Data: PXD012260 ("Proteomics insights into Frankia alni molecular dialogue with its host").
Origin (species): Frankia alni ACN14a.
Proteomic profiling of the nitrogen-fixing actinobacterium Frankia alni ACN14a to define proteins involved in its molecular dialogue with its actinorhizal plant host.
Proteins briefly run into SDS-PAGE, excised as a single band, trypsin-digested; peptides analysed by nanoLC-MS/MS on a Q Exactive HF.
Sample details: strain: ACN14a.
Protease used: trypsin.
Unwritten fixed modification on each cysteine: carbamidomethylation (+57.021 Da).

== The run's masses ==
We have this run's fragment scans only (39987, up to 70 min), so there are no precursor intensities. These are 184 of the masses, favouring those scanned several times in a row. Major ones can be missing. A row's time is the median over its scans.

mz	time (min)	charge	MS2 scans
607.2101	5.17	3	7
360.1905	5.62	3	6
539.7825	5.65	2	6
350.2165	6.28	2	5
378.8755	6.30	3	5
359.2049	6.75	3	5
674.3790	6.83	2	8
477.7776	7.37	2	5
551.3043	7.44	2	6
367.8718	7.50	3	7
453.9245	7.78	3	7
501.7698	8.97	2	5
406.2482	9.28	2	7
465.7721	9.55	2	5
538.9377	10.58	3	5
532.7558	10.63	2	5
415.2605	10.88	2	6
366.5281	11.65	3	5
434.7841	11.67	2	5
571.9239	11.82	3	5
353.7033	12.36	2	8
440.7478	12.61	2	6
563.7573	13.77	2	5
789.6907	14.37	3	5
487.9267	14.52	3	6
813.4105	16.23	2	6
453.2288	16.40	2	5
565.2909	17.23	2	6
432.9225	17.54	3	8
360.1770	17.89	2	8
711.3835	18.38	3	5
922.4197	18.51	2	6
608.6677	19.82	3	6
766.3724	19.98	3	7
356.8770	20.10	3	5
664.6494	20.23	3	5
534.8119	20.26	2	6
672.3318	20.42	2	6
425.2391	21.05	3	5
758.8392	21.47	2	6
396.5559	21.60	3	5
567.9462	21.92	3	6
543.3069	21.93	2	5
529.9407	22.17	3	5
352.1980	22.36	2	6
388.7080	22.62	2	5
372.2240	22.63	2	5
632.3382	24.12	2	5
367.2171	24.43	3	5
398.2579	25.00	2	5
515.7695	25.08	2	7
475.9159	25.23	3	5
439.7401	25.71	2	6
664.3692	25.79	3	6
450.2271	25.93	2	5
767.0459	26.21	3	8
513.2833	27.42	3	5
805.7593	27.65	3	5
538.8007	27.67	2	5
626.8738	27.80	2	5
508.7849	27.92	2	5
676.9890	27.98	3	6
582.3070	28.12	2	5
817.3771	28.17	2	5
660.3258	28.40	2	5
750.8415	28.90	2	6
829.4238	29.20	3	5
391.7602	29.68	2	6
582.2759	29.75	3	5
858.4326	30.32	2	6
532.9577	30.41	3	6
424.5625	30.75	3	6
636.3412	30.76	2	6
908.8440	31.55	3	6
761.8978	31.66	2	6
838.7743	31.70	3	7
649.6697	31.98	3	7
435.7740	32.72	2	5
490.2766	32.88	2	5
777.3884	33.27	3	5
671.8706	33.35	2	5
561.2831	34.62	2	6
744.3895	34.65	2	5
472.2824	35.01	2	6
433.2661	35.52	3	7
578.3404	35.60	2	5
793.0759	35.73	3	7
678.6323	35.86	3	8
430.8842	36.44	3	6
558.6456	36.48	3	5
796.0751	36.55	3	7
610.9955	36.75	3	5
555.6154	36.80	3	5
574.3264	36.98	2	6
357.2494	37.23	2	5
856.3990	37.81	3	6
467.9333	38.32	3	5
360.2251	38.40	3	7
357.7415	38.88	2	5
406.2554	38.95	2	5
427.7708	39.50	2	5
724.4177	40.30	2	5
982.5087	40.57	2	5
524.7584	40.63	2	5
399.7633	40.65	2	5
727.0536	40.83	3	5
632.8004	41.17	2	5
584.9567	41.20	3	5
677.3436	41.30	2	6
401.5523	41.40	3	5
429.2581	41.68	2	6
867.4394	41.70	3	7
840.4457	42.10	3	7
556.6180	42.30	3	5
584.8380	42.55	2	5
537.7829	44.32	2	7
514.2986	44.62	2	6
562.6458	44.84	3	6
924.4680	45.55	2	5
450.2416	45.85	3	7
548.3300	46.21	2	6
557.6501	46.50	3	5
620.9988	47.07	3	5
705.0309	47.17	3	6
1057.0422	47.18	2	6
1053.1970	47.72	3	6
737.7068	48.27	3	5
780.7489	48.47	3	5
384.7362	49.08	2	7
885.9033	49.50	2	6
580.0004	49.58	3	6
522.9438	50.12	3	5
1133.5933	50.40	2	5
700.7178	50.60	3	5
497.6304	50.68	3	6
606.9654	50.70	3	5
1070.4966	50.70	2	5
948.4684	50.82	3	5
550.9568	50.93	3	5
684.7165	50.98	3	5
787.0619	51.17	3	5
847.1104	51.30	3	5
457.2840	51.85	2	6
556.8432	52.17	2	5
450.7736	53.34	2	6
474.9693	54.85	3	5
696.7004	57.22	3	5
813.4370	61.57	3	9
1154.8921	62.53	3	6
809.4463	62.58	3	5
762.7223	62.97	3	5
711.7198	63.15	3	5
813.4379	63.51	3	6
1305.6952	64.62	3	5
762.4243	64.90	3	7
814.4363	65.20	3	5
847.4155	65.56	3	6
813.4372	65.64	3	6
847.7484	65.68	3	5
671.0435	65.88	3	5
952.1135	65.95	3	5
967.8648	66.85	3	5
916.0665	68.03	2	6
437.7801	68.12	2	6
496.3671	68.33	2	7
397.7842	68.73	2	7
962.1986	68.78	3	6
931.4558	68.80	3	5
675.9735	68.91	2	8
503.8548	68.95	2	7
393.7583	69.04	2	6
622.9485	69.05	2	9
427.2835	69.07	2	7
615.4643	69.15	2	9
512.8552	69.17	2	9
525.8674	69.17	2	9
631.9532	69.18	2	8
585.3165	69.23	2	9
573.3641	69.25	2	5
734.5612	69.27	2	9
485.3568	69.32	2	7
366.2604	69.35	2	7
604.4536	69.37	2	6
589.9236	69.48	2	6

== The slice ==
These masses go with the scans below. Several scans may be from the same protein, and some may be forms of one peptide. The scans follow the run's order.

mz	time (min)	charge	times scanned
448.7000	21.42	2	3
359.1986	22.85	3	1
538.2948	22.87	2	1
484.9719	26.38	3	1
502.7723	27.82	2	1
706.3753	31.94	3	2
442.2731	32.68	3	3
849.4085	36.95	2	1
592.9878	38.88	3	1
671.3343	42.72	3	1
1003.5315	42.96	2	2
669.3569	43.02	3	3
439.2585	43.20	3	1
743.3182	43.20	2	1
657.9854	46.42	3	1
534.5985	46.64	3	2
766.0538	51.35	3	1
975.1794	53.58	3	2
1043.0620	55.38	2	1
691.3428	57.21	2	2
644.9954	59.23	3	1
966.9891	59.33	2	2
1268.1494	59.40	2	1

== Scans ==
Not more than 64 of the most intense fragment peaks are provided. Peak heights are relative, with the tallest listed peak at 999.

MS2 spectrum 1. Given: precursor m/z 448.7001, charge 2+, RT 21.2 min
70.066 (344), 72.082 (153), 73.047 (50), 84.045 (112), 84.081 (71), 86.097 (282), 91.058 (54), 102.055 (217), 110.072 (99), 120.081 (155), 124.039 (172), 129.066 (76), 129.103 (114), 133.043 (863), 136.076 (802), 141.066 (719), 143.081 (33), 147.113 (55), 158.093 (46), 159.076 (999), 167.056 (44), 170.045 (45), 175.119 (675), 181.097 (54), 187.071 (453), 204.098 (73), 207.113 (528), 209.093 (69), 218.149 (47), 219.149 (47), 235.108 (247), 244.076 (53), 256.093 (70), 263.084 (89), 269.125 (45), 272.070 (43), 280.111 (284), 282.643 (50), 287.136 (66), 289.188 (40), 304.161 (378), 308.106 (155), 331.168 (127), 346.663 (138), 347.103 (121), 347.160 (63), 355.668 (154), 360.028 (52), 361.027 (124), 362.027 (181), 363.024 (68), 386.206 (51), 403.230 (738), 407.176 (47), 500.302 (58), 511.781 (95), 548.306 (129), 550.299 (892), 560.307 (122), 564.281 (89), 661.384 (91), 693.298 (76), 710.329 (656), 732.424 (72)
Assignments:
159.076  a2
550.299  y4
133.043  imm(C(cam))
403.230  y3
175.119  y1
710.329  y5
187.071  b2
304.161  y2
280.111  int CF-CO
102.055  imm(E)
120.081  imm(F)
308.106  int CF
355.668  y5 2+
72.082  imm(V)
346.663  y5-H2O 2+
347.103  b3
84.045  imm(E-H2O)
693.298  y5-NH3
287.136  y2-NH3
386.206  y3-NH3
407.176  int CFV
158.093  y1-NH3
Peptide: GECFVER, 99%
Source protein: biotin carboxylase (accC, Q0RRE8)

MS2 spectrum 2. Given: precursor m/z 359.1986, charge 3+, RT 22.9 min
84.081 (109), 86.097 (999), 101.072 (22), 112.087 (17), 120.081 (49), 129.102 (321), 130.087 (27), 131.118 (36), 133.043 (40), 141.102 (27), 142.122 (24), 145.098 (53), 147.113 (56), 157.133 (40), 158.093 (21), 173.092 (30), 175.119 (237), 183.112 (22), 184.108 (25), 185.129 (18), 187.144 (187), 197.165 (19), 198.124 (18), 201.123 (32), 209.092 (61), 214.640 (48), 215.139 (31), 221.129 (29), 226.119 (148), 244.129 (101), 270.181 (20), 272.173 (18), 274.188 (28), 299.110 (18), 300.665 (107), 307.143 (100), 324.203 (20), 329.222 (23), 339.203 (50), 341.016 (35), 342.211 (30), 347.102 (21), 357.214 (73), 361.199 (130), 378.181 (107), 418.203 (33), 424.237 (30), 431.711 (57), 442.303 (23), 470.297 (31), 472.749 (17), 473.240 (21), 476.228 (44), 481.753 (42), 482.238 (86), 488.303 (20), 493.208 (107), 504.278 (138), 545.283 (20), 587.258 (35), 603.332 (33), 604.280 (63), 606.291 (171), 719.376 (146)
Assignments:
86.097  imm(L/I)
129.102  y1-H2O
606.291  y5
719.376  y6
84.081  imm(K-NH3)
378.181  y3
493.208  y4
244.129  int DK
307.143  y2
357.214  b3
147.113  y1
339.203  b3-H2O
481.753  y8 2+
133.043  imm(C(cam))
201.123  a2
470.297  b4
424.237  y7 2+
130.087  y1-NH3
329.222  a3
442.303  a4
473.240  y8-NH3 2+
347.102  int DAC
472.749  y8-H2O 2+
Peptide: IDKILDACK, 99%
Source protein: biotin carboxylase (accC, Q0RRE8)

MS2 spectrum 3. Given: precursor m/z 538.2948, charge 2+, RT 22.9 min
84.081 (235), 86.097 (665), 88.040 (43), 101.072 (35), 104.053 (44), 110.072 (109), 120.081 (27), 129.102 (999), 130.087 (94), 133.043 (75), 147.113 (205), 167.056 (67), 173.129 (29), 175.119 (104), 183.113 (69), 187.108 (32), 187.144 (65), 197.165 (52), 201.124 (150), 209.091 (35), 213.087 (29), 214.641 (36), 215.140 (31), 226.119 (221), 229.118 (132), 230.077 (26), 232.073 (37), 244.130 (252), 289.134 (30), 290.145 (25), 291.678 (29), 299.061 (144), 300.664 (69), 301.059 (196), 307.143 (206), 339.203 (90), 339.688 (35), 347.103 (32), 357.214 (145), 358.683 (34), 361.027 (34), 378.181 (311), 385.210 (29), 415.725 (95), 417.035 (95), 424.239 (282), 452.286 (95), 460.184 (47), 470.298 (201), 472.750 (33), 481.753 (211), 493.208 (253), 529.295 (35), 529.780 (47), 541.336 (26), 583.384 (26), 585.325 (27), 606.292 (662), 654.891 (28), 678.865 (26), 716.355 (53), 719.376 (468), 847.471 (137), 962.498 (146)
The same neutral mass as scan 2, in a different charge state and at about the same time. Shared peaks include scan 2's y1, y2, y3, y4, y5, y6, y7 2+ and y8 2+.
Assignments:
129.102  y1-H2O
86.097  imm(L/I)
606.292  y5
719.376  y6
378.181  y3
424.239  y7 2+
493.208  y4
244.130  int DK
84.081  imm(K-NH3)
481.753  y8 2+
307.143  y2
147.113  y1
470.298  b4
201.124  a2
962.498  y8
357.214  b3
847.471  y7
229.118  b2
415.725  y7-NH3 2+
452.286  b4-H2O
130.087  y1-NH3
339.203  b3-H2O
133.043  imm(C(cam))
529.780  precursor-NH3 2+
460.184  int LDAC
88.040  imm(D)
232.073  int AC
472.750  y8-H2O 2+
347.103  int DAC
289.134  y2-H2O
583.384  b5
Peptide: IDKILDACK, 99%
Source protein: biotin carboxylase (accC, Q0RRE8)

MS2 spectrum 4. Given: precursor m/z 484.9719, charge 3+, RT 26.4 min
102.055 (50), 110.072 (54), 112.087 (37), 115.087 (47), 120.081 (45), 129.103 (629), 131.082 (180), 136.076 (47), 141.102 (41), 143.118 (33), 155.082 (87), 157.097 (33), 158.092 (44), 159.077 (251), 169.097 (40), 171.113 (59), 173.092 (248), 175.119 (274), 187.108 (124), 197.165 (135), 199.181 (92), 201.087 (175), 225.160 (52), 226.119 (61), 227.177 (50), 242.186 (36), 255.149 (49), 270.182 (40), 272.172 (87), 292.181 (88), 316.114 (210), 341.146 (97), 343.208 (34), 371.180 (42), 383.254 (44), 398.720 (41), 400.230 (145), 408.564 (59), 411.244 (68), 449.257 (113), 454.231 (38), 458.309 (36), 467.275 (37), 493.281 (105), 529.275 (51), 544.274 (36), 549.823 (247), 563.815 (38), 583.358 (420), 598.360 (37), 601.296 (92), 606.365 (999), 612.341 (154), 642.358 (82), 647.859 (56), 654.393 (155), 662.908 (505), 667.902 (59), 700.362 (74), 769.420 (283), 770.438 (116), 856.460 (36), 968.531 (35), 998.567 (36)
Assignments:
606.365  y11 2+
662.908  y12 2+
175.119  y1
549.823  y10 2+
654.393  y12-NH3 2+
493.281  y9 2+
225.160  b2-NH3
102.055  imm(E)
158.092  y1-NH3
112.087  imm(R-NH3)
458.309  y4
242.186  b2
968.531  y9-NH3
Peptide: KILIANRGEIAVR, 99%
Source protein: biotin carboxylase (accC, Q0RRE8)

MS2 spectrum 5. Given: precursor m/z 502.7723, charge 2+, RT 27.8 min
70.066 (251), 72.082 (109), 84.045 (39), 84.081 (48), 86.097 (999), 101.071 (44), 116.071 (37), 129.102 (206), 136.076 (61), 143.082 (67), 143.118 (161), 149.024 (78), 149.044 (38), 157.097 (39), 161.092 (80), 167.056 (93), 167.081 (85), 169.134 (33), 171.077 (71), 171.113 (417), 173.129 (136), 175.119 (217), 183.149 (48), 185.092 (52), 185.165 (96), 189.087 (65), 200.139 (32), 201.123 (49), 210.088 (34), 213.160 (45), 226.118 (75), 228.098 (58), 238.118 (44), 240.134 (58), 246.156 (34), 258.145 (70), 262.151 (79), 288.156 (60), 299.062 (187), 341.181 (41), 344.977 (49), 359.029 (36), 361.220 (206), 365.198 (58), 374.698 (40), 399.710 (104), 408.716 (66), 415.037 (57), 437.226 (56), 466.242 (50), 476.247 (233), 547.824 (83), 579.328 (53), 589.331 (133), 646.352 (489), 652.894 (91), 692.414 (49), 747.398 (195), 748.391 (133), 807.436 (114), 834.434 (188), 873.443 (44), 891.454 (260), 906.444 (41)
Assignments:
86.097  imm(L/I)
646.352  y6
171.113  b2
891.454  y9
476.247  y4
175.119  y1
361.220  y3
747.398  y7
834.434  y8
143.118  a2
589.331  y5
72.082  imm(V)
161.092  int ST-CO
262.151  y2
171.077  int ST-H2O
258.145  b3
408.716  y8-H2O 2+
189.087  int ST
240.134  b3-H2O
365.198  y7-H2O 2+
437.226  y9-H2O 2+
873.443  y9-H2O
341.181  b4-H2O
Peptide: LGSTGLDVSR, 99%
Source protein: Aldo/keto oxidoreductase, NAD(P)-dependent, related to aryl-alcohol dehydrogenases (FRAAL3972, Q0RIQ3)

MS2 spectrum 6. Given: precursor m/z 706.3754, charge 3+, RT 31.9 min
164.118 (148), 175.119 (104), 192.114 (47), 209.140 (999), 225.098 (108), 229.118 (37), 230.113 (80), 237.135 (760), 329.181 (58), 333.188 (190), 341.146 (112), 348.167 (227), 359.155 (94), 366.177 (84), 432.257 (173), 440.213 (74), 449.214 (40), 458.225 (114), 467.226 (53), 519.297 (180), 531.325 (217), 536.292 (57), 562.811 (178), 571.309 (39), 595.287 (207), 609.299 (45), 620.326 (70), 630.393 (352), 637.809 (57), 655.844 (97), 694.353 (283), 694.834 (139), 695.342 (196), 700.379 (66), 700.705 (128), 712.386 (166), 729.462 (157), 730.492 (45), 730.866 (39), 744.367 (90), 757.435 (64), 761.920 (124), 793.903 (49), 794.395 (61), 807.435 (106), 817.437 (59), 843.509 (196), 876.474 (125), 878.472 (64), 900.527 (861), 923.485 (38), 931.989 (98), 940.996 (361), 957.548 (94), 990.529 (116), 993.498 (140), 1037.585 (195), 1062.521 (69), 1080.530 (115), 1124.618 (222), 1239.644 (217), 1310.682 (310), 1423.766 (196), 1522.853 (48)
Assignments:
209.140  a2
900.527  y9
237.135  b2
940.996  y18 2+
630.393  y6
1310.682  y13
694.353  b6
348.167  b3-H2O
1124.618  y11
1239.644  y12
531.325  y5
595.287  b5
695.342  b13 2+ isotope
843.509  y8
1423.766  y14
1037.585  y10
333.188  y3
519.297  y10 2+
562.811  y11 2+
432.257  y4
712.386  y14 2+
729.462  y7
993.498  b9
694.834  b13 2+
700.705  precursor-NH3 3+
876.474  y17 2+
761.920  y15 2+
990.529  y19 2+
1080.530  b10
458.225  int VETQ
341.146  int ETQ-H2O
225.098  int SH
807.435  b7
175.119  y1
931.989  y18-H2O 2+
655.844  y13 2+
359.155  int ETQ
744.367  b14 2+
366.177  b3
230.113  int TQ
620.326  y12 2+
1062.521  b10-H2O
878.472  b8
817.437  y16-NH3 2+
329.181  int TQV
637.809  b12 2+
467.226  b4
793.903  b15 2+
609.299  b11 2+
449.214  b4-H2O
229.118  int VE
Peptide: HVETQVLADSHGNVVVVGTR, 99%
Source protein: biotin carboxylase (accC, Q0RRE8)

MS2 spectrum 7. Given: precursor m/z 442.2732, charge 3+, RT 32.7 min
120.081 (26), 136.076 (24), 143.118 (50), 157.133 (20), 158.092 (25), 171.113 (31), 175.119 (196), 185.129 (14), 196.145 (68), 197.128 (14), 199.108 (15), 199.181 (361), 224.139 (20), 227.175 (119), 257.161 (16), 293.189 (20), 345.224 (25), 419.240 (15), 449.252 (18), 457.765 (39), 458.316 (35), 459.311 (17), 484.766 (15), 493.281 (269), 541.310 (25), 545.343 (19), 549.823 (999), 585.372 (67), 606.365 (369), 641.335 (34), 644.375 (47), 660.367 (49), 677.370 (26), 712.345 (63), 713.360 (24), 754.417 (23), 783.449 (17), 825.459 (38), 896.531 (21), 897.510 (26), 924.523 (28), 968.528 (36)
Relative to scan 4, the neutral mass is about 128.10 Da lighter. The peaks in common include that scan's y1, y9 2+, y10 2+ and y11 2+.
Assignments:
549.823  y10 2+
606.365  y11 2+
199.181  a2
493.281  y9 2+
175.119  y1
227.175  b2
143.118  int AV-CO
644.375  y6
457.765  y8 2+
968.528  y9-NH3
171.113  int AV
158.092  y1-NH3
541.310  y10-NH3 2+
345.224  y3
157.133  int IA-CO
449.252  y8-NH3 2+
783.449  y7-NH3
257.161  y2-NH3
484.766  y9-NH3 2+
185.129  int IA
Peptide: ILIANRGEIAVR, 99%
Source protein: biotin carboxylase (accC, Q0RRE8)

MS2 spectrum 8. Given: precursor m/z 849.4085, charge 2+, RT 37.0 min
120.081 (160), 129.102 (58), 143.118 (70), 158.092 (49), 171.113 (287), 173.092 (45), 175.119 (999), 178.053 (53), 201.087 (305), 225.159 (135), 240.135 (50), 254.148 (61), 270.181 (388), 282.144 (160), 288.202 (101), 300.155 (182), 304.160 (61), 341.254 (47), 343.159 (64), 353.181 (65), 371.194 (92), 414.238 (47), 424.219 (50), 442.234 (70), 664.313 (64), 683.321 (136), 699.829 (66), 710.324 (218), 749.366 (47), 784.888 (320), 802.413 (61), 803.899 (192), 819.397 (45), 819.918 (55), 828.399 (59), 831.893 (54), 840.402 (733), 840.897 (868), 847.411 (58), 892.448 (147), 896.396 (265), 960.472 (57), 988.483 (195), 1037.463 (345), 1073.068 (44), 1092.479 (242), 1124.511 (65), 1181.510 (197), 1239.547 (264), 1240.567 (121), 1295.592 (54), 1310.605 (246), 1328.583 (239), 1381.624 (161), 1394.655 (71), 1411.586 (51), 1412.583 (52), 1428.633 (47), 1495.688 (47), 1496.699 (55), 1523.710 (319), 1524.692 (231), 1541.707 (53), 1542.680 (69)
Compared with scan 1, this peptide measures about 801.42 Da heavier. Recurring here: scan 1's y1, y2 and y5. Moved by the same mass: scan 1's b2 to 988.483 (b10 here).
Assignments:
175.119  y1
840.897  precursor-NH3 2+
840.402  precursor-H2O 2+
784.888  y14 2+
1523.710  b14
201.087  b2
171.113  int AV
896.396  y7
1239.547  y10-NH3
1310.605  y11-NH3
1092.479  y9-NH3
710.324  y5
988.483  b10
300.155  b3
1381.624  y12-NH3
120.081  imm(F)
282.144  b3-H2O
371.194  b4
1394.655  b13
143.118  int AV-CO
442.234  b5
699.829  y12 2+
353.181  b4-H2O
664.313  y11 2+
304.160  y2
802.413  b8
1295.592  b12
424.219  b5-H2O
158.092  y1-NH3
749.366  y13 2+
173.092  a2
Peptide: EAVAAFGRGECFVER, 99%
Source protein: biotin carboxylase (accC, Q0RRE8)

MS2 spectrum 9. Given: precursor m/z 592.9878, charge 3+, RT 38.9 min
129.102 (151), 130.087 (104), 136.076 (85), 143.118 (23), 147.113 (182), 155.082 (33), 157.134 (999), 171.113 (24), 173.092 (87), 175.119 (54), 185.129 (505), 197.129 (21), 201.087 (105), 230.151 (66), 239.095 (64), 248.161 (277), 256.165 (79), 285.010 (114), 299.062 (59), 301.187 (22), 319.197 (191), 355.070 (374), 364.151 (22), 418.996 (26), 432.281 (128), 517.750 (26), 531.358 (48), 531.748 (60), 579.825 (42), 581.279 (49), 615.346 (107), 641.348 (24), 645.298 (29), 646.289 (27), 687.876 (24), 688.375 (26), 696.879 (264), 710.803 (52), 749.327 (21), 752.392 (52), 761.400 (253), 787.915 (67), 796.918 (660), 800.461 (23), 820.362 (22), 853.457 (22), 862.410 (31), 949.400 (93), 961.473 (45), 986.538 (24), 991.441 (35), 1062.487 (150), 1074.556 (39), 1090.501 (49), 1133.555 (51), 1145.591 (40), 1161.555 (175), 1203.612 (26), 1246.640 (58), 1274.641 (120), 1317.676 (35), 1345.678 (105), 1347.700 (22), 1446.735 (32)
Assignments:
157.134  a2
796.918  y14 2+
185.129  b2
248.161  y2
696.879  y12 2+
761.400  y13 2+
319.197  y3
147.113  y1
129.102  y1-H2O
432.281  y4
615.346  y11 2+
1345.678  b12
201.087  int AE
130.087  y1-NH3
173.092  int AT
136.076  imm(Y)
256.165  b3
787.915  y14-H2O 2+
230.151  y2-H2O
752.392  y13-H2O 2+
579.825  y10 2+
1317.676  a12
155.082  int AT-H2O
688.375  y12-H2O 2+ isotope
687.876  y12-H2O 2+
853.457  y15 2+
364.151  int AEY
301.187  y3-H2O
Peptide: ALAEYANRDEIVLATK, 99%
Source protein: Aldo/keto oxidoreductase, NAD(P)-dependent, related to aryl-alcohol dehydrogenases (FRAAL3972, Q0RIQ3)

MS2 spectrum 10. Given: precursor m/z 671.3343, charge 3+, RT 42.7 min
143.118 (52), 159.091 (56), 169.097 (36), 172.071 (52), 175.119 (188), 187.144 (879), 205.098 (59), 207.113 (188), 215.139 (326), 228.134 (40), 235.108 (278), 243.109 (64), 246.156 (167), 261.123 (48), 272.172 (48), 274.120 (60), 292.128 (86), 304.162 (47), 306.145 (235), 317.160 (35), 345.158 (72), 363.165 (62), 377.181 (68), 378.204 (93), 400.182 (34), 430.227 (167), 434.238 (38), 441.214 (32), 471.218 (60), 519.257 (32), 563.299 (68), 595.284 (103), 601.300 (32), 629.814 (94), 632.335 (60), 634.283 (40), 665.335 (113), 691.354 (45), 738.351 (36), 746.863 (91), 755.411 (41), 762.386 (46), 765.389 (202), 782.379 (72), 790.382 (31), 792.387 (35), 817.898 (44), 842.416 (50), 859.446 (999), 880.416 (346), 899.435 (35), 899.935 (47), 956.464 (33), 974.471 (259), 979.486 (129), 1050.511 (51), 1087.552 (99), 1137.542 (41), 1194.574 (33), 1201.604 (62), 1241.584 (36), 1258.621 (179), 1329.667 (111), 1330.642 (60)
Assignments:
859.446  y7
187.144  a2
215.139  b2
235.108  int YA
974.471  y8
306.145  int YAA
207.113  int YA-CO
175.119  y1
1258.621  y11
430.227  y7 2+
665.335  y12 2+
1329.667  y12
1087.552  y9
629.814  y11 2+
378.204  b3
746.863  y13 2+
292.128  int YAG
782.379  y14 2+
377.181  int AAYA
563.299  y4
243.109  int AGN
1201.604  y10
363.165  int AYAG
172.071  int GN
842.416  y7-NH3
899.935  y16 2+ isotope
304.162  y2
762.386  y6
691.354  y5
817.898  y15 2+
228.134  int NL
738.351  y13-NH3 2+
1241.584  y11-NH3
169.097  int PA
899.435  y16 2+
400.182  int GNLD
956.464  y8-H2O
601.300  y10 2+
Peptide: TLYAAYAGNLDPAQMKER, 99%
Source protein: Gamma-glutamylcyclotransferase (FRAAL1205, Q0RRF2)

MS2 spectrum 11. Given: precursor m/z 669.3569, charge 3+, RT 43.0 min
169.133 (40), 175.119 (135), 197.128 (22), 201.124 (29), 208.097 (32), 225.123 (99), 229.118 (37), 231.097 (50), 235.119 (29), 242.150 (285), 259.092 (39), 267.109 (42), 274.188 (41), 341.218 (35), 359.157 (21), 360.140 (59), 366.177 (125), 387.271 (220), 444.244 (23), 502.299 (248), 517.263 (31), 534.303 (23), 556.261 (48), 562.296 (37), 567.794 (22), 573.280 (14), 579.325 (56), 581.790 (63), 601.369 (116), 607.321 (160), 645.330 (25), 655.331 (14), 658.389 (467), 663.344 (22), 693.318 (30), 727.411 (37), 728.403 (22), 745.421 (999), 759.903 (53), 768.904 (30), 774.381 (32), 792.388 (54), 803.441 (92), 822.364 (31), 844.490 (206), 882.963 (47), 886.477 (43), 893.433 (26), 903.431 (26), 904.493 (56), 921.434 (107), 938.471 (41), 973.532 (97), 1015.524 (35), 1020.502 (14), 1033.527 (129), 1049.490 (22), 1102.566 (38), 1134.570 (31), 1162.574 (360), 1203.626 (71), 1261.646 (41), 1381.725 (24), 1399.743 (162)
Assignments:
745.421  y7
658.389  y6
1162.574  b10
242.150  b2
502.299  y4
387.271  y3
844.490  y8
1399.743  y13
607.321  b5
175.119  y1
1033.527  b9
366.177  int VEH
601.369  y5
225.123  b2-NH3
973.532  y9
803.441  b7
1203.626  y11
581.790  b10 2+
360.140  int TEE
904.493  b8
579.325  a5
759.903  y14-H2O 2+
231.097  int TE
556.261  int PVTEE
882.963  y16 2+
886.477  b8-H2O
267.109  int EH
1261.646  b11
274.188  y2
938.471  y17-NH3 2+
169.133  int PV-CO
259.092  int EE
1102.566  y10
727.411  y7-H2O
229.118  int VE
341.218  b3
1015.524  b9-H2O
768.904  y14 2+
235.119  int HP
201.124  int VT
1381.725  y13-H2O
197.128  int PV
359.157  int SGVD
573.280  b10-NH3 2+
655.331  int PVTEEV
Peptide: LQVEHPVTEEVSGVDLVR, 99%
Source protein: biotin carboxylase (accC, Q0RRE8)

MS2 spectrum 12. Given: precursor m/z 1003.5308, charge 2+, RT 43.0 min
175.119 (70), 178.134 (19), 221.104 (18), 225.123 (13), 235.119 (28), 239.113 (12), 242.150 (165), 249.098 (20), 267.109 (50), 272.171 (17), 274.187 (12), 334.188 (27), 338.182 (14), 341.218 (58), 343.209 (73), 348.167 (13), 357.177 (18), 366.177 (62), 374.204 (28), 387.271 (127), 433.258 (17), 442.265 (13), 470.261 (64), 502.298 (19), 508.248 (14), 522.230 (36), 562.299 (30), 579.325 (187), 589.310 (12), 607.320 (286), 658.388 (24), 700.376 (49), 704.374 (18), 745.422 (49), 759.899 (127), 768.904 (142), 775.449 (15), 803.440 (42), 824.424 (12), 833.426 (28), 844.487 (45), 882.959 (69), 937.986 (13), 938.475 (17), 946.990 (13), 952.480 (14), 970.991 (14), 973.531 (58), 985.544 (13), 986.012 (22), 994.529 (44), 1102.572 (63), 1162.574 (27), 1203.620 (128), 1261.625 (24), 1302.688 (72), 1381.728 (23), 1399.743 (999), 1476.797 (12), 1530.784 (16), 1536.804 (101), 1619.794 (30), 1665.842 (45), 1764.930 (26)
Same neutral mass as scan 11, at another charge and at about the same time. The peaks in common include scan 11's y7, y8, y9, y10, y11, y13, y14 2+ and y16 2+.
Assignments:
1399.743  y13
607.320  b5
579.325  a5
242.150  b2
768.904  y14 2+
1203.620  y11
387.271  y3
759.899  y14-H2O 2+
1536.804  y14
1302.688  y12
175.119  y1
882.959  y16 2+
470.261  b4
1102.572  y10
366.177  int VEH
341.218  b3
973.531  y9
267.109  int EH
745.422  y7
700.376  y13 2+
844.487  y8
1665.842  y15
994.529  precursor-H2O 2+
803.440  b7
1619.794  b15
833.426  y15 2+
235.119  int HP
334.188  int HPV
1162.574  b10
658.388  y6
1381.728  y13-H2O
249.098  int EH-H2O
502.298  y4
357.177  int QVE
704.374  b6
938.475  y17-NH3 2+
775.449  a7
442.265  a4
225.123  b2-NH3
946.990  y17 2+
937.986  y17-H2O 2+
348.167  int VEH-H2O
824.424  y15-H2O 2+
239.113  int EH-CO
589.310  b5-H2O
274.187  y2
Peptide: LQVEHPVTEEVSGVDLVR, 99%
Source protein: biotin carboxylase (accC, Q0RRE8)

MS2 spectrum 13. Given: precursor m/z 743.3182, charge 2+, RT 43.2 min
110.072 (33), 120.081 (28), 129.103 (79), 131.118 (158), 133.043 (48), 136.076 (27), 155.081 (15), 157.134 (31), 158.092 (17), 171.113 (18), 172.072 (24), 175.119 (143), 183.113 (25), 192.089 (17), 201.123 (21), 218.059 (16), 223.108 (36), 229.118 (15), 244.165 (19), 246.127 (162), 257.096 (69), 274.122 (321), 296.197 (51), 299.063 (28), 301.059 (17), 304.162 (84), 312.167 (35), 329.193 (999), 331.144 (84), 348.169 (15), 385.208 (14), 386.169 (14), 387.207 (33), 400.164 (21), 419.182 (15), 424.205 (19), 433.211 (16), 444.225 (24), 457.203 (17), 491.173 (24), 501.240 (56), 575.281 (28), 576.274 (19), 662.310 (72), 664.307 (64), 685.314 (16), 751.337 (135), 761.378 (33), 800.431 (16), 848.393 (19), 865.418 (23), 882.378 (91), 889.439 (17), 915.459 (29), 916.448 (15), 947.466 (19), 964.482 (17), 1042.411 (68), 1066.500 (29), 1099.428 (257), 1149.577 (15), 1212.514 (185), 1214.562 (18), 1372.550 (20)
Assignments:
329.193  y3
274.122  b2
1099.428  y10
1212.514  y11
246.127  a2
175.119  y1
751.337  y7
882.378  y8
331.144  int CLG
1042.411  b9
664.307  y6
501.240  y5
133.043  imm(C(cam))
312.167  y3-NH3
387.207  b3
136.076  imm(Y)
491.173  int CLGC
444.225  b4
1372.550  y12
171.113  int LG
158.092  y1-NH3
218.059  int GC
155.081  int PG
Peptide: ICLGCMSYGDPGR, 99%
Source protein: Aldo/keto oxidoreductase, NAD(P)-dependent, related to aryl-alcohol dehydrogenases (FRAAL3972, Q0RIQ3)

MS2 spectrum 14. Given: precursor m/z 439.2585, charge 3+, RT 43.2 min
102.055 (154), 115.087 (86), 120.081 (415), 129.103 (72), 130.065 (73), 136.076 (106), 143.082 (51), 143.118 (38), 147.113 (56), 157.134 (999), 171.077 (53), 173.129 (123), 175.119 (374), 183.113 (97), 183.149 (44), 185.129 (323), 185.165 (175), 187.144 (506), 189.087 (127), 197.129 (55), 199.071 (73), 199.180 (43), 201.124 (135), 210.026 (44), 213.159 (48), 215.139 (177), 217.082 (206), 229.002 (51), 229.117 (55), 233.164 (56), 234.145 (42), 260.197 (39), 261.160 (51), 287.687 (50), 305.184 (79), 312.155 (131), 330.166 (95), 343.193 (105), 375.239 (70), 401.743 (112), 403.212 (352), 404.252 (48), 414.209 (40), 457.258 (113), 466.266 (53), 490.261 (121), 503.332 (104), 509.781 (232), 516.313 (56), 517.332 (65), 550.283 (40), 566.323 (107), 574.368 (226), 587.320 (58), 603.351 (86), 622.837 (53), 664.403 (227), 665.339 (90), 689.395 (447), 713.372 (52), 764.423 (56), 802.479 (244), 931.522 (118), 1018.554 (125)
Assignments:
157.134  a2
689.395  y6
175.119  y1
185.129  b2
802.479  y7
509.781  y9 2+
574.368  y5
217.082  int SE
102.055  imm(E)
201.124  int LS
312.155  int LSE-H2O
189.087  int SE-CO
1018.554  y9
173.129  int LS-CO
931.522  y8
457.258  y8-H2O 2+
401.743  y7 2+
566.323  y10 2+
503.332  y4
183.113  int LS-H2O
330.166  int LSE
199.071  int SE-H2O
229.117  int ID
466.266  y8 2+
287.687  y5 2+
Peptide: AILSEIDASLKR, 99%
Source protein: Aldo/keto oxidoreductase, NAD(P)-dependent, related to aryl-alcohol dehydrogenases (FRAAL3972, Q0RIQ3)
Apparently also in the isolation window: TLFIVASK (2+, m/z 439.77): y1 147.113, b2 215.139, y2 234.145, y3 305.184, y4 404.252, y5 517.332, y6 664.403

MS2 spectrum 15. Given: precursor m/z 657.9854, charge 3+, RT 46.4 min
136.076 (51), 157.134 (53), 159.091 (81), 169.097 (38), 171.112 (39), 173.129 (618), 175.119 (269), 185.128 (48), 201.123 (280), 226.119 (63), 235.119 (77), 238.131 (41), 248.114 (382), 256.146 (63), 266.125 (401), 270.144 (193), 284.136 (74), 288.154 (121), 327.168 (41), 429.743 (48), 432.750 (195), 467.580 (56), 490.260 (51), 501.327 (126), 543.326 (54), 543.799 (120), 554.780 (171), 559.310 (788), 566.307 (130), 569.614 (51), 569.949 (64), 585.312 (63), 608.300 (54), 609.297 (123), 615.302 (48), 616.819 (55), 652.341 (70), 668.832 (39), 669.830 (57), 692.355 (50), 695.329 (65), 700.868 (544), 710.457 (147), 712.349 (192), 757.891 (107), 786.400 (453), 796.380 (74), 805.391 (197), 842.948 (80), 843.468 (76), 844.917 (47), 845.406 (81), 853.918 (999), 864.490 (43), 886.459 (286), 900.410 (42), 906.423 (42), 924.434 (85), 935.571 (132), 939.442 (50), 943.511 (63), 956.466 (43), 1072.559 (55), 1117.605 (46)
Assignments:
853.918  y14 2+
266.125  b3
248.114  b3-H2O
175.119  y1
805.391  y13 2+
432.750  y7 2+
712.349  y12 2+
554.780  y9 2+
566.307  y4
845.406  y14-NH3 2+
159.091  imm(W)
796.380  y13-H2O 2+
569.949  y14 3+ isotope
490.260  y8 2+
569.614  y14 3+
615.302  y15 3+
844.917  y14-H2O 2+
864.490  y7
238.131  a3
668.832  y11 2+
Peptide: GAHPWSLDEDAARPFFR, 99%
Source protein: Aldo/keto oxidoreductase, NAD(P)-dependent, related to aryl-alcohol dehydrogenases (FRAAL3972, Q0RIQ3)
Apparently also in the isolation window: RLEVVLPAGLGATSTSSASR (3+, m/z 658.03): y6 608.300, y7 695.329, b6 710.457, y10 924.434, b9 935.571

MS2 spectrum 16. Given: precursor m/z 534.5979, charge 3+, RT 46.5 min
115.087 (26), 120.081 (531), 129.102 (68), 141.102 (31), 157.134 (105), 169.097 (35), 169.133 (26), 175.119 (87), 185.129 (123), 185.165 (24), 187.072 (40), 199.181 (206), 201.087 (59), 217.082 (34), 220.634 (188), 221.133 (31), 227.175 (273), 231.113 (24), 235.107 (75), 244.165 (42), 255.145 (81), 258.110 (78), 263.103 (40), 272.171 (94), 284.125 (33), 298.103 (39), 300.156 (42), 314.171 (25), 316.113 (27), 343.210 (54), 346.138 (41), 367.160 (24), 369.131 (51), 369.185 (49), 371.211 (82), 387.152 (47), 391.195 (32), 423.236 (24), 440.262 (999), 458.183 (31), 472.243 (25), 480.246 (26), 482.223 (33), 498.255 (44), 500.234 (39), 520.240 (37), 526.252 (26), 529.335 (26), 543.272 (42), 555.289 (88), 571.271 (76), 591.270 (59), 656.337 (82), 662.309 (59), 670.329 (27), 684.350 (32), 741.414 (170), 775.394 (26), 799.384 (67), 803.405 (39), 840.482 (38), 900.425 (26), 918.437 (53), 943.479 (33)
Assignments:
440.262  y4
120.081  imm(F)
220.634  y4 2+
185.129  b2
157.134  a2
272.171  y2
555.289  y5
175.119  y1
656.337  y6
255.145  y2-NH3
258.110  int AEG
571.271  b6
235.107  int DF-CO
799.384  b8
201.087  int AE
343.210  y3
918.437  y8
387.152  int AEGE
543.272  y10-NH3 2+
300.156  int ALD
263.103  int DF
187.072  int EG
500.234  b5
298.103  int EGE-H2O
803.405  y7
169.097  int PA
217.082  int TD
482.223  b5-H2O
284.125  int DPA
684.350  b7
141.102  int PA-CO
221.133  y4 2+ isotope
316.113  int EGE
900.425  y8-H2O
472.243  a5
314.171  b3
423.236  y4-NH3
Peptide: IAEGEALDFTDPAPR, 99%
Source protein: biotin carboxylase (accC, Q0RRE8)

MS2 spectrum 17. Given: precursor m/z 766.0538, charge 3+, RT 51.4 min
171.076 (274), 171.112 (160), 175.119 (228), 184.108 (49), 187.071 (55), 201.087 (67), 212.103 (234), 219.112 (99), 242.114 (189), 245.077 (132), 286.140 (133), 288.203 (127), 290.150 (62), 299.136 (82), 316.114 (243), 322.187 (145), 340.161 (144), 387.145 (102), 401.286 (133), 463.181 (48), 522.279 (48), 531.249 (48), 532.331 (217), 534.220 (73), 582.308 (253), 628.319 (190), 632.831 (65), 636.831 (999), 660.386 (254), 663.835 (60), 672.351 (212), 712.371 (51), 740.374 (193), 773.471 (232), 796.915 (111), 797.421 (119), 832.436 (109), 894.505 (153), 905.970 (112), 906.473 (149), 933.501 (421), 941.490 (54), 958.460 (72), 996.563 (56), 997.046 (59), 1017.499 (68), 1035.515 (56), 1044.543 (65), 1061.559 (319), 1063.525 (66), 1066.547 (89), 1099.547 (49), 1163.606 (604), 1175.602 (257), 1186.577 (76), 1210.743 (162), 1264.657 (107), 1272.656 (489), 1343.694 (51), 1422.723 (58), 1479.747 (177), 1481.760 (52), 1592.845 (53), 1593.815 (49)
Assignments:
1163.606  y10
582.308  y10 2+
316.114  int ADE
740.374  y14 2+
1479.747  y14
171.112  b2
894.505  y7
906.473  y17 2+ isotope
286.140  b3
797.421  y15 2+ isotope
905.970  y17 2+
796.915  y15 2+
832.436  y16 2+
1264.657  y11
1066.547  y9
1063.525  y20 2+
632.831  y11 2+
290.150  int AFA
1422.723  y13
941.490  y18 2+
463.181  int DEAF
Peptide: VADEAFALGGTTPGDSYLRIDK, 99%
Source protein: biotin carboxylase (accC, Q0RRE8)

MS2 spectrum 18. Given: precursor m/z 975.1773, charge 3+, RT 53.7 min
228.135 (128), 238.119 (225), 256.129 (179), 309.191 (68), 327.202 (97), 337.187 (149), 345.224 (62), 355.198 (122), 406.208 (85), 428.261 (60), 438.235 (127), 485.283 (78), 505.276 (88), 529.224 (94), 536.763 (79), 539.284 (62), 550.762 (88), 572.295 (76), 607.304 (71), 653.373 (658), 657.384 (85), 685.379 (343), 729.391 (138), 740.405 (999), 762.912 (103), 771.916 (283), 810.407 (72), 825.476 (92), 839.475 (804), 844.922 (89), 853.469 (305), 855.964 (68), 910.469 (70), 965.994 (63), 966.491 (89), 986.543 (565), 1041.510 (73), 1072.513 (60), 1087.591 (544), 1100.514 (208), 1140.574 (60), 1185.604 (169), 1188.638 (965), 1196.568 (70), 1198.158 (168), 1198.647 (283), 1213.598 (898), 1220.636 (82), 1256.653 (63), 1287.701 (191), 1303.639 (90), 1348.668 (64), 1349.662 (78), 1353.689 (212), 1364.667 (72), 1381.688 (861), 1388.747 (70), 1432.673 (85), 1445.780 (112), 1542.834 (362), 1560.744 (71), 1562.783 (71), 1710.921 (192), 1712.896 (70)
Assignments:
740.405  y8
1188.638  y12
1213.598  b11
1381.688  b13
839.475  y9
653.373  y7
986.543  y10
1087.591  y11
1542.834  y16
685.379  int PGRNFL
771.916  y16 2+
238.119  int PGT-H2O
1353.689  a13
1100.514  b10
1710.921  y18
1287.701  y13
256.129  int PGT
1185.604  a11
1198.158  y24 2+
228.135  b2
355.198  int PGTV
1445.780  y15
762.912  y16-H2O 2+
529.224  b5
550.762  b10 2+
485.283  y5
572.295  int PGRNF
1364.667  b13-NH3
607.304  b11 2+
1388.747  y14
1196.568  b11-NH3
855.964  y18 2+
428.261  y4
1072.513  a10
Peptide: INGEDPGRNFLPAPGTVTTFVSPAGPGVR, 99%
Source protein: biotin carboxylase (accC, Q0RRE8)

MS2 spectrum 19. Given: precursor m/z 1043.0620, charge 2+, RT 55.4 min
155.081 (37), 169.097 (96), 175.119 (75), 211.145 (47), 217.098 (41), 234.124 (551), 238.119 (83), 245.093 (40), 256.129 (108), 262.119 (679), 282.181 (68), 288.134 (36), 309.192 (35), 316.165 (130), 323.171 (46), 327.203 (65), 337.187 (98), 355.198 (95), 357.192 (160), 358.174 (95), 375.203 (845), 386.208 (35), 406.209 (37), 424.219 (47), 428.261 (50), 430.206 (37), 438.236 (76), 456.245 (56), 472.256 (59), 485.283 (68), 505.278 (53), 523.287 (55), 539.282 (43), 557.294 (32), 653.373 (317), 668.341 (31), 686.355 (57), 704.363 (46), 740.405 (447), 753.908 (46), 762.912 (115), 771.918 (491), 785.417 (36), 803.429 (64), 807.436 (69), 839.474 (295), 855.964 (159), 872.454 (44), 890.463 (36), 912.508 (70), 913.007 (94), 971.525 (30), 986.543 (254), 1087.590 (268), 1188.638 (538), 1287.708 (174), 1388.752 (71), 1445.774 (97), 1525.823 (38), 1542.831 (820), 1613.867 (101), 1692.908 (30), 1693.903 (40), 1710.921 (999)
Against scan 18, this peptide measures about 838.40 Da lighter. The peaks in common include scan 18's y12, y13, y14, y15, y16, y16 2+, y18 and y18 2+. Shifted by that mass: that scan's b10 to 262.119 (b2 here), b11 to 375.203 (b3 here).
Assignments:
1710.921  y18
375.203  b3
1542.831  y16
262.119  b2
234.124  a2
1188.638  y12
771.918  y16 2+
740.405  y8
653.373  y7
839.474  y9
1087.590  y11
986.543  y10
1287.708  y13
357.192  b3-H2O
855.964  y18 2+
762.912  y16-H2O 2+
256.129  int PGT
1613.867  y17
1445.774  y15
169.097  int PA
355.198  int PGTV
358.174  b3-NH3
913.007  y19 2+ isotope
238.119  int PGT-H2O
175.119  y1
1388.752  y14
912.508  y19 2+
807.436  y17 2+
282.181  int LPA
485.283  y5
472.256  b4
456.245  int PGTVT
523.287  int PAPGTV
428.261  y4
424.219  int PAPGT
211.145  int LP
323.171  int PAPG
245.093  b2-NH3
1693.903  y18-NH3
155.081  int PG
557.294  int PGTVTT
1692.908  y18-H2O
Peptide: NFLPAPGTVTTFVSPAGPGVR, 99%
Source protein: biotin carboxylase (accC, Q0RRE8)

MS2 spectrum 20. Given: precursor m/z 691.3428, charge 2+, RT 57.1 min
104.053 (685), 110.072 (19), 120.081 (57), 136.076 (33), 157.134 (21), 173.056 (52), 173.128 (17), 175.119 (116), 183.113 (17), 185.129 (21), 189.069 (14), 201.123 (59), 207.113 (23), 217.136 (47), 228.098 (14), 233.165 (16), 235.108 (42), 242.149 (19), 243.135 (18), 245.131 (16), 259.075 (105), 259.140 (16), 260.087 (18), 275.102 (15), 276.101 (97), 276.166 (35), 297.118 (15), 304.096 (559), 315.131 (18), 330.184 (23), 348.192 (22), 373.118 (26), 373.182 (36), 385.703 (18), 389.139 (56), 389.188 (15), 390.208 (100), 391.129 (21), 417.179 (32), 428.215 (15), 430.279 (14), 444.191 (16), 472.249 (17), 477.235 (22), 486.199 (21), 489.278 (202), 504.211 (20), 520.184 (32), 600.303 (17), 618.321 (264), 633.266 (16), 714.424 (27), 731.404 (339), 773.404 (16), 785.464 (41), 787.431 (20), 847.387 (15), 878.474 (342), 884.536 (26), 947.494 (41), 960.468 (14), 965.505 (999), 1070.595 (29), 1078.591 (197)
Assignments:
965.505  y8
104.053  imm(M)
304.096  b3
878.474  y7
731.404  y6
618.321  y5
489.278  y4
1078.591  y9
175.119  y1
390.208  y3
276.101  a3
201.123  int IS
120.081  imm(F)
173.056  b2
217.136  int MI-CO
235.108  int SF
947.494  y8-H2O
373.182  y3-NH3
276.166  y2
417.179  b4
207.113  int SF-CO
330.184  int ISF-H2O
477.235  int SFLE
348.192  int ISF
486.199  b5-H2O
504.211  b5
243.135  int LE
173.128  int IS-CO
183.113  int IS-H2O
472.249  y4-NH3
245.131  int MI
259.140  y2-NH3
633.266  b6-H2O
389.188  a4
189.069  int GM
Peptide: DGMISFLEVNTR, 99%
Source protein: biotin carboxylase (accC, Q0RRE8)

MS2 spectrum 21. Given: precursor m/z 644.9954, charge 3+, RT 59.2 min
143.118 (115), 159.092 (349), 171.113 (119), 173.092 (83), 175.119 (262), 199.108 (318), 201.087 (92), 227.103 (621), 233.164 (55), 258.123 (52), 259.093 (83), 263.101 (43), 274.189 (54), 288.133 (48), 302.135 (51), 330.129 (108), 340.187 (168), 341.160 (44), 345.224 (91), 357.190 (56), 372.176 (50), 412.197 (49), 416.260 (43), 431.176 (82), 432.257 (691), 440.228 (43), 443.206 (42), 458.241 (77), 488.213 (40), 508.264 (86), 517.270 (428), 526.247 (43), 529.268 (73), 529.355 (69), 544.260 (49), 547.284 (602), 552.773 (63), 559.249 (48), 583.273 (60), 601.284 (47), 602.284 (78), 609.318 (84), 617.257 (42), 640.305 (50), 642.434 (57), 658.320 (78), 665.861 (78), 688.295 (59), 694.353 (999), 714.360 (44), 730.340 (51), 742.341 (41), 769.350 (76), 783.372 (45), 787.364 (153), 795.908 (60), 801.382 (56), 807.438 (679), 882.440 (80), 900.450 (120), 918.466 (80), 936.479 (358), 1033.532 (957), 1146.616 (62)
Assignments:
694.353  y6
1033.532  y9
432.257  y4
807.438  y7
227.103  int PE
547.284  y5
517.270  y9 2+
936.479  y8
159.092  imm(W)
199.108  int PE-CO
175.119  y1
340.187  int ELP
787.364  b7
900.450  b8
171.113  b2
143.118  a2
330.129  int AEE
201.087  int AE
345.224  y3
508.264  y9-H2O 2+
173.092  int TA
259.093  int EE
431.176  int TAEE
882.440  b8-H2O
918.466  y8-H2O
658.320  b6
602.284  int PELFD
458.241  b4
769.350  b7-H2O
1146.616  y10
357.190  b3
274.189  y2
258.123  int AW
302.135  int TAE
372.176  int EEL
640.305  b6-H2O
288.133  int WT
263.101  int FD
440.228  b4-H2O
488.213  int WTAE
Peptide: VAWTAEELPELFDSAVR, 99%
Source protein: biotin carboxylase (accC, Q0RRE8)

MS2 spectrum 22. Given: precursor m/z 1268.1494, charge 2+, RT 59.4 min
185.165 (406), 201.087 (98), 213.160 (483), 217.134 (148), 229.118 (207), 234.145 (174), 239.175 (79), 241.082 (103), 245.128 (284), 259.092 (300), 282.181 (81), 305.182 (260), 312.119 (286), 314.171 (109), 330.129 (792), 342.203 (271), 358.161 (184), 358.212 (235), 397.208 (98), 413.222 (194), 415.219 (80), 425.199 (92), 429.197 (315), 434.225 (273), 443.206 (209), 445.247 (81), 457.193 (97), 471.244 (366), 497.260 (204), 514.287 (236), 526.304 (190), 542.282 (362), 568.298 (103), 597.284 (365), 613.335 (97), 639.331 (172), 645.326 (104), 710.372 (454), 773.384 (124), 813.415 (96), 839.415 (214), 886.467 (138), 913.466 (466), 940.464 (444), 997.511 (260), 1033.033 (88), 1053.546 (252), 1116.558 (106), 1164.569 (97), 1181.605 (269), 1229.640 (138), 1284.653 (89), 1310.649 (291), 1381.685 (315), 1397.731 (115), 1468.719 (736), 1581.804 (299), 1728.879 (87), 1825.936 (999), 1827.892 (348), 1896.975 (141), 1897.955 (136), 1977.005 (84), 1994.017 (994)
Assignments:
1825.936  b17
1994.017  y18
330.129  int EEA
1468.719  y13
213.160  b2
913.466  y16 2+
710.372  b7
940.464  y8
185.165  a2
471.244  b4
597.284  y5
542.282  b5
429.197  int VEEA
1381.685  y12
259.092  int EE
1581.804  y14
1310.649  y11
312.119  int EEA-H2O
245.128  int PF
434.225  y4
342.203  b3
1181.605  y10
305.182  y3
997.511  y18 2+
1053.546  y9
514.287  a5
358.212  int PFL
839.415  y7
229.118  int VE
526.304  int PAPFL
358.161  int VEE
234.145  y2
639.331  b6
217.134  int PF-CO
1896.975  y17
645.326  int PFLSAE
241.082  int EE-H2O
201.087  int EA
613.335  int PAPFLS
1164.569  y10-NH3
1033.033  y19 2+
1728.879  y15
445.247  int PFLS
Peptide: LVEEAPAPFLSAEQLTELYEASK, 99%
Source protein: biotin carboxylase (accC, Q0RRE8)

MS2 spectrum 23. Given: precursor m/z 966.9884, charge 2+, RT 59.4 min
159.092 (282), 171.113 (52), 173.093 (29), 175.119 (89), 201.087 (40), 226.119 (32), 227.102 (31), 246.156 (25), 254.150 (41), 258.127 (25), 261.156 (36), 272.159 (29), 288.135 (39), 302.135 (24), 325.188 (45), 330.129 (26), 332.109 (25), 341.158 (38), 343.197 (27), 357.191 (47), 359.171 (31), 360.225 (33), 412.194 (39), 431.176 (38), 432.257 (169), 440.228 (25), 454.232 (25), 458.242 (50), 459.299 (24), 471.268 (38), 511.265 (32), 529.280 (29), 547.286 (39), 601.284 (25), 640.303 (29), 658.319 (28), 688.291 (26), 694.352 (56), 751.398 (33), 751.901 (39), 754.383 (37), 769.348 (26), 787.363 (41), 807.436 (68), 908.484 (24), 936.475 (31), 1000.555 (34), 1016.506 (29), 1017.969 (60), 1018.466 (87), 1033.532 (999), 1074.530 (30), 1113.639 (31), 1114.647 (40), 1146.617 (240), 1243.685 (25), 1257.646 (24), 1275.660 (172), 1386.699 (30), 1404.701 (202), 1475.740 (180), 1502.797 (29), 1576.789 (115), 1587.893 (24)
Same neutral mass as scan 21, in a different charge state and at about the same time. The peaks in common include that scan's y1, y4, y5, y6, y7, y8, y9 and y10.
Assignments:
1033.532  y9
159.092  imm(W)
1146.617  y10
1404.701  y12
1475.740  y13
1275.660  y11
432.257  y4
1576.789  y14
175.119  y1
807.436  y7
694.352  y6
171.113  b2
458.242  b4
357.191  b3
787.363  b7
201.087  int AE
288.135  int WT
547.286  y5
431.176  int TAEE
511.265  b5-H2O
359.171  int AWT
227.102  int PE
936.475  y8
1386.699  b12
529.280  b5
1016.506  y9-NH3
173.093  int TA
658.319  b6
330.129  int AEE
769.348  b7-H2O
440.228  b4-H2O
1257.646  y11-H2O
302.135  int TAE
Peptide: VAWTAEELPELFDSAVR, 99%
Source protein: biotin carboxylase (accC, Q0RRE8)
Apparently also in the isolation window: VM[Oxidation]QTSKPLVIISEDVEGEALATLVVNK (3+, m/z 967.20): y2 261.156, y3 360.225, b9 1000.555, b10 1113.639, y11 1114.647, y12 1243.685

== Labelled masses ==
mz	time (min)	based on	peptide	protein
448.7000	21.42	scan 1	GECFVER	accC
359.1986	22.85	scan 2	IDKILDACK	accC
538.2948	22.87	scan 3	IDKILDACK	accC
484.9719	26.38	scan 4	KILIANRGEIAVR	accC
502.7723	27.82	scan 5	LGSTGLDVSR	Aldo/keto oxidoreductase, NAD(P)-dependent, related to aryl-alcohol dehydrogenases (Q0RIQ3)
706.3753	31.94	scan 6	HVETQVLADSHGNVVVVGTR	accC
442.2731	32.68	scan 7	ILIANRGEIAVR	accC
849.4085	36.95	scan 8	EAVAAFGRGECFVER	accC
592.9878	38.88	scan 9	ALAEYANRDEIVLATK	Aldo/keto oxidoreductase, NAD(P)-dependent, related to aryl-alcohol dehydrogenases (Q0RIQ3)
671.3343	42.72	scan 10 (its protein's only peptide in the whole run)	TLYAAYAGNLDPAQMKER	Gamma-glutamylcyclotransferase (Q0RRF2) (rests on one peptide)
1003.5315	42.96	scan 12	LQVEHPVTEEVSGVDLVR	accC
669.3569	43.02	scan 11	LQVEHPVTEEVSGVDLVR	accC
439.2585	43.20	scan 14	AILSEIDASLKR	Aldo/keto oxidoreductase, NAD(P)-dependent, related to aryl-alcohol dehydrogenases (Q0RIQ3)
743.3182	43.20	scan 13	ICLGCMSYGDPGR	Aldo/keto oxidoreductase, NAD(P)-dependent, related to aryl-alcohol dehydrogenases (Q0RIQ3)
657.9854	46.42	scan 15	GAHPWSLDEDAARPFFR	Aldo/keto oxidoreductase, NAD(P)-dependent, related to aryl-alcohol dehydrogenases (Q0RIQ3)
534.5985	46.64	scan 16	IAEGEALDFTDPAPR	accC
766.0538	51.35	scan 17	VADEAFALGGTTPGDSYLRIDK	accC
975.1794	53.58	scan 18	INGEDPGRNFLPAPGTVTTFVSPAGPGVR	accC
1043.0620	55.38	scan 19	NFLPAPGTVTTFVSPAGPGVR	accC
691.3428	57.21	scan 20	DGMISFLEVNTR	accC
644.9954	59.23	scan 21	VAWTAEELPELFDSAVR	accC
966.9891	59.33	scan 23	VAWTAEELPELFDSAVR	accC
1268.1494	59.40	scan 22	LVEEAPAPFLSAEQLTELYEASK	accC

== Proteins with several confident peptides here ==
- Scans 1, 2, 3, 4, 6, 7, 8, 11, 12, 16, 17, 18, 19, 20, 21, 22 and 23: 14 peptides of biotin carboxylase (accC, Q0RRE8). These scans cover residues 3-15, 43-70, 169-200, 207-226, 237-259, 280-309, 314-328 and 336-364 of its 586 residues.
- Scans 5, 9, 13, 14 and 15: 5 peptides of Aldo/keto oxidoreductase, NAD(P)-dependent, related to aryl-alcohol dehydrogenases (FRAAL3972, Q0RIQ3). These scans cover residues 6-45, 73-88 and 106-117 of its 323 residues.